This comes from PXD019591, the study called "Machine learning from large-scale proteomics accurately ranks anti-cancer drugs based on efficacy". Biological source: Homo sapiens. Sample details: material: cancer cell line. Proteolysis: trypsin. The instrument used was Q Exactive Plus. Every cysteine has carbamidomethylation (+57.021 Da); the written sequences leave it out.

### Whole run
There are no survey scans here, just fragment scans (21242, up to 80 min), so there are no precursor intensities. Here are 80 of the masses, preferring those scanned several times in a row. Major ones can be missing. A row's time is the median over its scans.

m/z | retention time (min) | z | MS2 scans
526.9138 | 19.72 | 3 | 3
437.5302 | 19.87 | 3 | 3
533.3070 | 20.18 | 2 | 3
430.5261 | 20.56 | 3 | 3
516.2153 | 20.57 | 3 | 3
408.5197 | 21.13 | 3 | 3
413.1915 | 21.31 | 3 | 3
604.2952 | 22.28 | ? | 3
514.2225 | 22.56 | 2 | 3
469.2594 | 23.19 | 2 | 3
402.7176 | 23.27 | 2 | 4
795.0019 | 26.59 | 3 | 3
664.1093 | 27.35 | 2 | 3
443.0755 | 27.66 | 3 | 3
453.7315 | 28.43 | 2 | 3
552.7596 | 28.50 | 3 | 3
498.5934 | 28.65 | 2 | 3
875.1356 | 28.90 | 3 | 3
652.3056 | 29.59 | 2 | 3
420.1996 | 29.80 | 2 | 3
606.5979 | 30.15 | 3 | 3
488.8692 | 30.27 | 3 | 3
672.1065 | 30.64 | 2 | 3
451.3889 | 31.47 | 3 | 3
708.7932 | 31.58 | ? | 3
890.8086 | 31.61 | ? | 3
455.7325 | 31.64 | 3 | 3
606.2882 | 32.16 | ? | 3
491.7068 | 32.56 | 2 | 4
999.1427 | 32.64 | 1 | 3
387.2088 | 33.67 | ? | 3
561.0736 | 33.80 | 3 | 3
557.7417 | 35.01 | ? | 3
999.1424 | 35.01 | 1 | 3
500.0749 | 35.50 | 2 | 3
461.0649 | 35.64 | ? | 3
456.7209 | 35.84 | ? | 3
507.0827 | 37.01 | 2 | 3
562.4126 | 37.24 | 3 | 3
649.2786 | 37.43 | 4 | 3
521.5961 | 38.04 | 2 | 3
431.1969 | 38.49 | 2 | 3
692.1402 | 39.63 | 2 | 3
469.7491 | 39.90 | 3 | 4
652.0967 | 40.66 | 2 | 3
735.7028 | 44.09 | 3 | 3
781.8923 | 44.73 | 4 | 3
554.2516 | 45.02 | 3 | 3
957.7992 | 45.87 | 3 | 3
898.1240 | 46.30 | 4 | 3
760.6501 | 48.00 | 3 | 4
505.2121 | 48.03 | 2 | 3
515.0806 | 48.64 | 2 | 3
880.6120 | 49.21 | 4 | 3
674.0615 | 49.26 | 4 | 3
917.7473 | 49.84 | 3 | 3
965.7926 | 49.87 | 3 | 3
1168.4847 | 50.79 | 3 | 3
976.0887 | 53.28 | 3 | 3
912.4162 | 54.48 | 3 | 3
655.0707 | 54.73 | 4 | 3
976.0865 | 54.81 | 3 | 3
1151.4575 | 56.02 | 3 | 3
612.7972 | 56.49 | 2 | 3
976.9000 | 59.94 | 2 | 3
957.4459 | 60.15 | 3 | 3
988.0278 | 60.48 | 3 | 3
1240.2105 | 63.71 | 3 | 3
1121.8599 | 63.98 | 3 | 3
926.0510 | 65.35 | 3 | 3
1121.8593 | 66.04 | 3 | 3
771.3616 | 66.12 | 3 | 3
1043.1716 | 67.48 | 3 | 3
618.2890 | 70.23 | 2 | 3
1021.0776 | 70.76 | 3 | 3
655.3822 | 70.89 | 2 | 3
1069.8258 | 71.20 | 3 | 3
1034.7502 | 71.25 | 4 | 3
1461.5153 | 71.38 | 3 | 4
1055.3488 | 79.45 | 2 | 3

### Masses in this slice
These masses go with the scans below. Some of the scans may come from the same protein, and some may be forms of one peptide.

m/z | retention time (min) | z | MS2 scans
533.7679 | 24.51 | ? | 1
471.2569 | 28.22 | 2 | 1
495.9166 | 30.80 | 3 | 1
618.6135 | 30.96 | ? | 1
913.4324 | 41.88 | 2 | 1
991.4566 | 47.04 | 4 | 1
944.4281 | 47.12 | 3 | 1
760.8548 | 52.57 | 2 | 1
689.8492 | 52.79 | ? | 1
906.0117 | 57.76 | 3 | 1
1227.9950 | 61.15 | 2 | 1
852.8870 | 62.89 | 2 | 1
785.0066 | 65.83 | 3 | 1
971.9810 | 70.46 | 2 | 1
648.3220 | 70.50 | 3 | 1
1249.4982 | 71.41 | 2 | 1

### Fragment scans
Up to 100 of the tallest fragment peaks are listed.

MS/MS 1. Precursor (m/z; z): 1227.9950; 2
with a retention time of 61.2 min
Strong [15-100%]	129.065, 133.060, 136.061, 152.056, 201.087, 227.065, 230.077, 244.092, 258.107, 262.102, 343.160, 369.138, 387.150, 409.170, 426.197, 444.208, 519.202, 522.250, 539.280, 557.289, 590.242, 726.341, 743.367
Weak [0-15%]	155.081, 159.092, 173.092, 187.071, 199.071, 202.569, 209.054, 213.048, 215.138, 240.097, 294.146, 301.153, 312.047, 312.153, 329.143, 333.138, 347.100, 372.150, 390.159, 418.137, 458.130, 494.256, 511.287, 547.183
Putative peptide: DNLTLWTSDSAGEECDAAEGAEN, almost certain, 99%
Source protein: 14-3-3 protein theta (YWHAQ, P27348)
Assignments: 426.197 is b4-H2O | 244.092 is y2-H2O | 539.280 is b5-H2O | 230.077 is b2 | 258.107 is int. AGE | 201.087 is int. AE | 519.202 is y5 | 262.102 is y2 | 343.160 is b3 | 444.208 is b4 | 743.367 is b6 | 726.341 is b6-NH3 | 387.150 is int. AGEE | 129.065 is int. AG | 590.242 is y6 | 133.060 is y1 | 557.289 is b5 | 390.159 is y4 | 329.143 is int. AAEG | 347.100 is int. CDA | 173.092 is int. AE-CO | 240.097 is int. AGE-H2O | 418.137 is int. CDAA | 372.150 is y4-H2O | 215.138 is int. LT | 187.071 is int. GE | 159.092 is imm W | 333.138 is y3 | 213.048 is b2-NH3

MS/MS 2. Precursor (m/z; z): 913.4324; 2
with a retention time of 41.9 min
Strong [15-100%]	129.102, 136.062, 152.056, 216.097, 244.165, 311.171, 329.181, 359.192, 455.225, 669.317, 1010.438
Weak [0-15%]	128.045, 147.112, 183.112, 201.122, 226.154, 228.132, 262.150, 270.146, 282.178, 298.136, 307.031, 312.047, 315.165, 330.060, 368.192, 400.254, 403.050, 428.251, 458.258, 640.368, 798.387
Putative peptide: LSQVSDSVSGQT[+79.9663]VVDPK, more likely than not, 75% or LSQVSDSVS[+79.9663]GQTVVDPK, less likely, 20%
Source protein: Pre-mRNA-processing factor 6 (PRPF6, O94906)
Assignments (best match): 244.165 is y2 | 311.171 is b3-H2O | 329.181 is b3 | 129.102 is y1-H2O | 1010.438 is y9 | 216.097 is int. SQ | 359.192 is y3 | 458.258 is y4 | 147.112 is y1 | 226.154 is y2-H2O | 183.112 is b2-H2O | 640.368 is y6-H3PO4 | 428.251 is b4 | 201.122 is b2 | 798.387 is b8-H2O | 315.165 is int. SQV | 400.254 is a4 | 228.132 is int. QV

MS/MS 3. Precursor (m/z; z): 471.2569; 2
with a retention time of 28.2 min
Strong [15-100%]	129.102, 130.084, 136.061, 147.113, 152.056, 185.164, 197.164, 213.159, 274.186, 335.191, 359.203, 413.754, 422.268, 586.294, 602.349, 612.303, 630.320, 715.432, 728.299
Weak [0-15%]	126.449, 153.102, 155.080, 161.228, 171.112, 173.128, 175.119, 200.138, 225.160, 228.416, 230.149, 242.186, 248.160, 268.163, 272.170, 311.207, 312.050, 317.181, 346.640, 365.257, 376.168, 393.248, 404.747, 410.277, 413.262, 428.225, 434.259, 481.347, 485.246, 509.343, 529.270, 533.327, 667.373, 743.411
Putative peptide: KIS[+79.9663]VVSTK, almost certain, 99%
Source protein: a variant or close relative of Apoptotic chromatin condensation inducer in the nucleus (ACIN1, Q9UKV3)
Assignments: 129.102 is y1-H2O | 422.268 is parent-H3PO4^2 | 715.432 is y7-H3PO4 | 602.349 is y6-H3PO4 | 147.113 is y1 | 335.191 is y3 | 130.084 is y1-NH3 | 242.186 is b2 | 248.160 is y2 | 434.259 is y4 | 533.327 is y5 | 509.343 is b5-H3PO4 | 230.149 is y2-H2O | 410.277 is b4-H3PO4 | 311.207 is b3-H3PO4 | 317.181 is y3-H2O | 225.160 is b2-NH3

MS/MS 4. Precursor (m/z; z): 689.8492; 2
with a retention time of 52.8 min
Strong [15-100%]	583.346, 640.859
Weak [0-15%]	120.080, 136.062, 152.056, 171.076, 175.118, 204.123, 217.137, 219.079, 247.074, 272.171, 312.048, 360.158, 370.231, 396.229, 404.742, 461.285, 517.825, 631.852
Putative peptide: DMLLS[+79.9663]PTLRPR, almost certain, 98%
Source protein: Unconventional myosin-XVIIIb (MYO18B, Q8IUG5)
Assignments: 640.859 is parent-H3PO4^2 | 583.346 is y10-H3PO4^2 | 370.231 is y6^2 | 247.074 is b2 | 461.285 is y8-H3PO4^2 | 272.171 is y2 | 219.079 is a2 | 517.825 is y9-H3PO4^2 | 404.742 is y7-H3PO4^2 | 360.158 is b3 | 175.118 is y1

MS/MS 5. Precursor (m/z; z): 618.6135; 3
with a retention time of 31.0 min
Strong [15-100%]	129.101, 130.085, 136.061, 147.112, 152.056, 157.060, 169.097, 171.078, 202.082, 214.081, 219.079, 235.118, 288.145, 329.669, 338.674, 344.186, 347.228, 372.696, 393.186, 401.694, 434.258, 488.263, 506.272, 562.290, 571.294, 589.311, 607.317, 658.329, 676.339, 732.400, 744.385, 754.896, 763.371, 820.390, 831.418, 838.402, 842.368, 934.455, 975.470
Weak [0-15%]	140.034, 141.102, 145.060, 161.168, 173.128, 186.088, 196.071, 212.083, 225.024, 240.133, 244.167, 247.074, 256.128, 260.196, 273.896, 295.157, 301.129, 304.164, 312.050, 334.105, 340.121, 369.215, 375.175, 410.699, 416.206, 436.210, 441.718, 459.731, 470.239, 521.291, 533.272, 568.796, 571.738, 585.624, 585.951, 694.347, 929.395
Putative peptide: HPASLTSSGSSGS[+79.9663]PSSSIK, almost certain, 98%
Source protein: Protein TANC1 (TANC1, Q9C0D5)
Assignments: 744.385 is y8-H3PO4 | 344.186 is y7-H3PO4^2 | 372.696 is y8-H3PO4^2 | 235.118 is b2 | 589.311 is b6-H2O | 676.339 is b7-H2O | 506.272 is b5 | 129.101 is y1-H2O | 488.263 is b5-H2O | 831.418 is y9-H3PO4 | 147.112 is y1 | 607.317 is b6 | 288.145 is b3-H2O | 838.402 is b9 | 975.470 is y11-H3PO4 | 842.368 is y8 | 820.390 is b9-H2O | 434.258 is y4 | 393.186 is b4 | 338.674 is b7-H2O^2 | 763.371 is b8-H2O | 347.228 is y3 | 130.085 is y1-NH3 | 169.097 is int. PA | 694.347 is b7 | 929.395 is y9 | 585.951 is parent-H3PO4^3 | 459.731 is y10-H3PO4^2 | 375.175 is b4-H2O | 410.699 is b9-H2O^2 | 295.157 is b6-H2O^2 | 304.164 is b6^2 | 521.291 is y5 | 145.060 is int. SG | 571.738 is y12-H2O^2 | 256.128 is int. PAS | 260.196 is y2 | 141.102 is int. PA-CO | 369.215 is int. PASL | 225.024 is int. GS[+79.9663]

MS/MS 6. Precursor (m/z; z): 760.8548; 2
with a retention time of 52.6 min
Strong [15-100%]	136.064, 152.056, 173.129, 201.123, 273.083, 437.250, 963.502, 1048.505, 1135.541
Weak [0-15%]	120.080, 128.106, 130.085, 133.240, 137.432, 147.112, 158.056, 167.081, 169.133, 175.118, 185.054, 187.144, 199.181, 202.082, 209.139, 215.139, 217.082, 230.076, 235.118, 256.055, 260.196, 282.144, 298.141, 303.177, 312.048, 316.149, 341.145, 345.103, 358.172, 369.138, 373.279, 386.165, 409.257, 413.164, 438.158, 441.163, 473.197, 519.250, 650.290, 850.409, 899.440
Putative peptide: [+43.0058]-NDLSPTTVMSEGAR, highly likely, 85%
Source protein: Flavin reductase (NADPH) (BLVRB, P30043)
Assignments: 1048.505 is y10 | 1135.541 is y11 | 273.083 is b2 | 173.129 is int. LS-CO | 201.123 is int. LS | 650.290 is y6 | 386.165 is b3 | 158.056 is b1 | 473.197 is b4 | 358.172 is a3 | 519.250 is y5 | 175.118 is y1 | 303.177 is y3 | 850.409 is y8 | 316.149 is int. DLS | 369.138 is b3-NH3 | 298.141 is int. DLS-H2O | 256.055 is b2-NH3 | 217.082 is int. SE

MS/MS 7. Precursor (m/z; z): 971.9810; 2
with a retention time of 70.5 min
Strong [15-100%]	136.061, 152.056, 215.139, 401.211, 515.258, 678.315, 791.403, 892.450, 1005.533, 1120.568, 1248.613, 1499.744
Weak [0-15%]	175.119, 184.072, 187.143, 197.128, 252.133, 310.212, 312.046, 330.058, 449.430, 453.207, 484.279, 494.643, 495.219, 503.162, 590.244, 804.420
Putative peptide: ITIS[+79.9663]SLQDLTLYNPER, more likely than not, 80% or ITISS[+79.9663]LQDLTLYNPER, less likely, 15%
Source protein: Insulin-like growth factor 2 mRNA-binding protein 1 (IGF2BP1, Q9NZI8)
Assignments (best match): 892.450 is y7 | 1120.568 is y9 | 1248.613 is y10 | 1005.533 is y8 | 515.258 is y4 | 401.211 is y3 | 791.403 is y6 | 678.315 is y5 | 215.139 is b2 | 175.119 is y1 | 310.212 is b3-H2O | 187.143 is a2 | 484.279 is b5-H3PO4 | 197.128 is b2-H2O | 495.219 is b4

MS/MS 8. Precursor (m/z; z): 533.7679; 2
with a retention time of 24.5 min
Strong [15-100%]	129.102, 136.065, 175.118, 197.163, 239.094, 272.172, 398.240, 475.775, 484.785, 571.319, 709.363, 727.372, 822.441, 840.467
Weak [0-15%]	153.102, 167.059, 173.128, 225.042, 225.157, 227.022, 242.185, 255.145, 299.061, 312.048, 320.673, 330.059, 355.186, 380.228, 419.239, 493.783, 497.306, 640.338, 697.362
Putative peptide: KLSS[+79.9663]PTTPR, almost certain, 98%
Source protein: Unconventional myosin-XVIIIb (MYO18B, Q8IUG5)
Assignments: 571.319 is y5 | 727.372 is y7-H3PO4 | 175.118 is y1 | 840.467 is y8-H3PO4 | 272.172 is y2 | 398.240 is b4-H3PO4 | 484.785 is parent-H3PO4^2 | 640.338 is y6-H3PO4 | 255.145 is y2-NH3 | 242.185 is b2 | 225.157 is b2-NH3 | 320.673 is y6-H3PO4^2

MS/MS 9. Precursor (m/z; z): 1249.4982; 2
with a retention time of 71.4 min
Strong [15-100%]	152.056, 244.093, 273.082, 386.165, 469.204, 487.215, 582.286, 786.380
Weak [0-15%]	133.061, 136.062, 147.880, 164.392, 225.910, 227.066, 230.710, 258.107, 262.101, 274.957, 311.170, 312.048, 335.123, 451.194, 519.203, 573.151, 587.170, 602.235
Putative peptide: [+43.0058]-DNLTLWTSDSAGEECDAAEGAEN, about even, 40%
Source protein: 14-3-3 protein theta (YWHAQ, P27348), if the peptide is right
Assignments: 469.204 is b4-H2O | 582.286 is b5-H2O | 273.082 is b2 | 244.093 is y2-H2O | 386.165 is b3 | 487.215 is b4 | 786.380 is b6 | 262.101 is y2 | 258.107 is int. AGE | 519.203 is y5 | 133.061 is y1

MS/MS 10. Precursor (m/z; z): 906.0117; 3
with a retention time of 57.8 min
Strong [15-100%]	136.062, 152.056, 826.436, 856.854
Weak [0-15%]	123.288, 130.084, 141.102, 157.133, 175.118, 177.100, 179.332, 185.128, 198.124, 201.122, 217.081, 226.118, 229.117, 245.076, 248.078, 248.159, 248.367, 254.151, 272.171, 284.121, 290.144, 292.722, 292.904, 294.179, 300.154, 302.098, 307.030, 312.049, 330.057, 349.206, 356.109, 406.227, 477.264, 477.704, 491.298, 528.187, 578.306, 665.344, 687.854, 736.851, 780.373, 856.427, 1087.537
Putative peptide: ALDIS[+79.9663]LS[+79.9663]SGEEDEGDEEDSTAGTTK, less likely, 35% or ALDIS[+79.9663]LSS[+79.9663]GEEDEGDEEDSTAGTTK, less likely, 35% or ALDISLS[+79.9663]S[+79.9663]GEEDEGDEEDSTAGTTK, less likely, 20%
Source protein: pre-rRNA 2'-O-ribose RNA methyltransferase FTSJ3 (FTSJ3, Q8IY81)
Assignments (best match): 300.154 is b3 | 780.373 is y8 | 665.344 is y7 | 477.264 is y5 | 578.306 is y6 | 157.133 is a2 | 185.128 is b2 | 406.227 is y4 | 248.159 is y2 | 349.206 is y3 | 130.084 is y1-NH3

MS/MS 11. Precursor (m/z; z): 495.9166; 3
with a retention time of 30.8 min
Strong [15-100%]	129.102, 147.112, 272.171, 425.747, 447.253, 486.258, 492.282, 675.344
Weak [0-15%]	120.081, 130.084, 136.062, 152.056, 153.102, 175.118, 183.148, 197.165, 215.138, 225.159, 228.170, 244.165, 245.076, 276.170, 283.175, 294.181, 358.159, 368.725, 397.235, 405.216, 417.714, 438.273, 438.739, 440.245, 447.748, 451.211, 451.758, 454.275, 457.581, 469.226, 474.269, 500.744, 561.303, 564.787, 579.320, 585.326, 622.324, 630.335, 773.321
Putative peptide: KLEDVKNS[+79.9663]PTFK, almost certain, 98%
Source protein: Tumor protein D52 (TPD52, P55327)
Assignments: 129.102 is y1-H2O | 675.344 is y6-H3PO4 | 492.282 is y4 | 147.112 is y1 | 486.258 is b4 | 294.181 is y2 | 130.084 is y1-NH3 | 358.159 is int. LED | 469.226 is b4-NH3 | 630.335 is y11-H3PO4^2 | 500.744 is y8^2 | 451.758 is y8-H3PO4^2 | 561.303 is y5-H3PO4 | 120.081 is imm F | 585.326 is b5 | 773.321 is y6 | 451.211 is y7^2 | 474.269 is y4-H2O | 276.170 is y2-H2O | 245.076 is int. ED | 225.159 is b2-NH3 | 228.170 is int. VK

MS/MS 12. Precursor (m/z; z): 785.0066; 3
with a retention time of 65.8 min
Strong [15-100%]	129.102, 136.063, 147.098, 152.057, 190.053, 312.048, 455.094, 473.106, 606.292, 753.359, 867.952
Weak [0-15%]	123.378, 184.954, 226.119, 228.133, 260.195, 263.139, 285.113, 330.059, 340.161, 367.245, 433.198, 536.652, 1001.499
Putative peptide: no reliable match

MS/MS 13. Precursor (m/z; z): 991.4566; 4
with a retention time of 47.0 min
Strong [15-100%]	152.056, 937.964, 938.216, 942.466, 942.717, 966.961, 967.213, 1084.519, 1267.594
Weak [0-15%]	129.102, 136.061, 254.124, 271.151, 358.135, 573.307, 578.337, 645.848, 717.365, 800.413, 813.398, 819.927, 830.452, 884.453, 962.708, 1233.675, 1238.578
Putative peptide: NRPPLPAGTNSKGPPDFS[+79.9663]S[+79.9663]DEEREPTPVLGSGAAAAGR, more likely than not, 65% or NRPPLPAGTNSKGPPDFSS[+79.9663]DEEREPT[+79.9663]PVLGSGAAAAGR, less likely, 10% or NRPPLPAGTNSKGPPDFS[+79.9663]SDEEREPT[+79.9663]PVLGSGAAAAGR, less likely, 5%
Source protein: Lamina-associated polypeptide 2, isoforms beta/gamma (TMPO, P42167), if the peptide is right
Assignments (best match): 966.961 is parent-H3PO4^4 | 967.213 is parent-H3PO4^4+i | 884.453 is y18^2 | 717.365 is y9 | 578.337 is b5 | 1233.675 is b12 | 830.452 is y10 | 819.927 is y17^2 | 271.151 is b2 | 800.413 is b16^2 | 645.848 is b13^2 | 254.124 is b2-NH3 | 573.307 is y7

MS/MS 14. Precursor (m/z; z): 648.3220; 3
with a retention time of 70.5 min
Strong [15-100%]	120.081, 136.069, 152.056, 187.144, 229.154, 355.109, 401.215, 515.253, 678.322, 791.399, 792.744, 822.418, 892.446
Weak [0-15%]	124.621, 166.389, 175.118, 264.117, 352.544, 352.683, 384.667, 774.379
Putative peptide: ITIS[+79.9663]SLQDLTLYNPER, less likely, 35% or ITISS[+79.9663]LQDLTLYNPER, less likely, 30% or IT[+79.9663]ISSLQDLTLYNPER, less likely, 25%
Source protein: Insulin-like growth factor 2 mRNA-binding protein 1 (IGF2BP1, Q9NZI8)
Assignments (best match): 678.322 is y5 | 791.399 is y6 | 892.446 is y7 | 401.215 is y3 | 515.253 is y4 | 187.144 is a2 | 774.379 is y6-NH3 | 175.118 is y1

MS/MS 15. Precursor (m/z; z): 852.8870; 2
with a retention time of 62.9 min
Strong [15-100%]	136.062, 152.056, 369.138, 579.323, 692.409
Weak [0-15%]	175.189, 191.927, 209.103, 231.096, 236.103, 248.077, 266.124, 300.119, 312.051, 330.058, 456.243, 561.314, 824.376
Putative peptide: AHGLSLIPSTGLCS[+79.9663]PD, more likely than not, 75% or AHGLSLIPS[+79.9663]TGLCSPD, less likely, 10%
Source protein: Microphthalmia-associated transcription factor (MITF, O75030)
Assignments (best match): 579.323 is b6 | 692.409 is b7 | 231.096 is y2 | 561.314 is b6-H2O | 300.119 is y3-H3PO4 | 266.124 is b3 | 456.243 is int. PSTGL | 209.103 is b2

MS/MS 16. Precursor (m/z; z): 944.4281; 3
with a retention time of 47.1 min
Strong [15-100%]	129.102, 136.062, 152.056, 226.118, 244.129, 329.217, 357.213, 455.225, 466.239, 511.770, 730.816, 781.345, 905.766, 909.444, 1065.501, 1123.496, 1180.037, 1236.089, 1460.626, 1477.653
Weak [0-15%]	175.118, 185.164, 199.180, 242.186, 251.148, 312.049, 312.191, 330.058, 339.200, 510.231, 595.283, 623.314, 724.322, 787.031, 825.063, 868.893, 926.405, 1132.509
Putative peptide: GSVILDSGHLSTASSS[+79.9663]DDLKGEEGSFR, less likely, 25% or GSVILDSGHLSTAS[+79.9663]SSDDLKGEEGSFR, less likely, 15% or GSVILDSGHLSTASS[+79.9663]SDDLKGEEGSFR, less likely, 15% or GSVILDSGHLS[+79.9663]TASSSDDLKGEEGSFR, less likely, 15%
Source protein: Unconventional myosin-XVIIIa (MYO18A, Q92614), if the peptide is right
Assignments (best match): 781.345 is y7 | 226.118 is b3-H2O | 244.129 is b3 | 909.444 is y8 | 511.770 is y9^2 | 455.225 is y8^2 | 357.213 is b4 | 466.239 is y4 | 329.217 is a4 | 724.322 is y6 | 595.283 is y5 | 1132.509 is y22-H3PO4^2 | 175.118 is y1 | 339.200 is b4-H2O | 251.148 is int. HL | 242.186 is int. LK

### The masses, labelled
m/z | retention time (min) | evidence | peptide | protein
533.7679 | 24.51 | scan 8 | KLSS[+79.9663]PTTPR | MYO18B
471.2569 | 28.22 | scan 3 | KIS[+79.9663]VVSTK | a variant or close relative of ACIN1
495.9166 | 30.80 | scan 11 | KLEDVKNS[+79.9663]PTFK | TPD52
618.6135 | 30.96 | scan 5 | HPASLTSSGSSGS[+79.9663]PSSSIK | TANC1
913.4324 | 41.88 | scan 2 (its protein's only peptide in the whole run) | LSQVSDSVSGQT[+79.9663]VVDPK (site uncertain) | PRPF6 (rests on one peptide)
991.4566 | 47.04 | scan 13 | NRPPLPAGTNSKGPPDFS[+79.9663]S[+79.9663]DEEREPTPVLGSGAAAAGR (uncertain) | TMPO, if the peptide is right
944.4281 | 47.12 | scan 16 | GSVILDSGHLSTASSS[+79.9663]DDLKGEEGSFR (only a guess) | MYO18A, if the peptide is right
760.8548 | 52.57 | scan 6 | [+43.0058]-NDLSPTTVMSEGAR | BLVRB
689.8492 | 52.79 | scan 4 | DMLLS[+79.9663]PTLRPR | MYO18B
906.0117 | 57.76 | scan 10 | ALDIS[+79.9663]LS[+79.9663]SGEEDEGDEEDSTAGTTK (site uncertain) | FTSJ3
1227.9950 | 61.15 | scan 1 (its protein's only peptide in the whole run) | DNLTLWTSDSAGEECDAAEGAEN | YWHAQ (rests on one peptide)
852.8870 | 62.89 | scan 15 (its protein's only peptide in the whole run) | AHGLSLIPSTGLCS[+79.9663]PD (site uncertain) | MITF (rests on one peptide)
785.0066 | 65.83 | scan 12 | unknown | -
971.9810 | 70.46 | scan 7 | ITIS[+79.9663]SLQDLTLYNPER (site uncertain) | IGF2BP1
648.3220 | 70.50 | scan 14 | ITIS[+79.9663]SLQDLTLYNPER (site uncertain) | IGF2BP1
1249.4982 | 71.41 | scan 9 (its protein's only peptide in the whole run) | [+43.0058]-DNLTLWTSDSAGEECDAAEGAEN (only a guess) | YWHAQ, if the peptide is right (rests on one peptide)

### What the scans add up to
- Scans 4 and 8: 2 peptides of Unconventional myosin-XVIIIb (MYO18B, Q8IUG5). These scans cover residues 2364-2383 of its 2567 residues.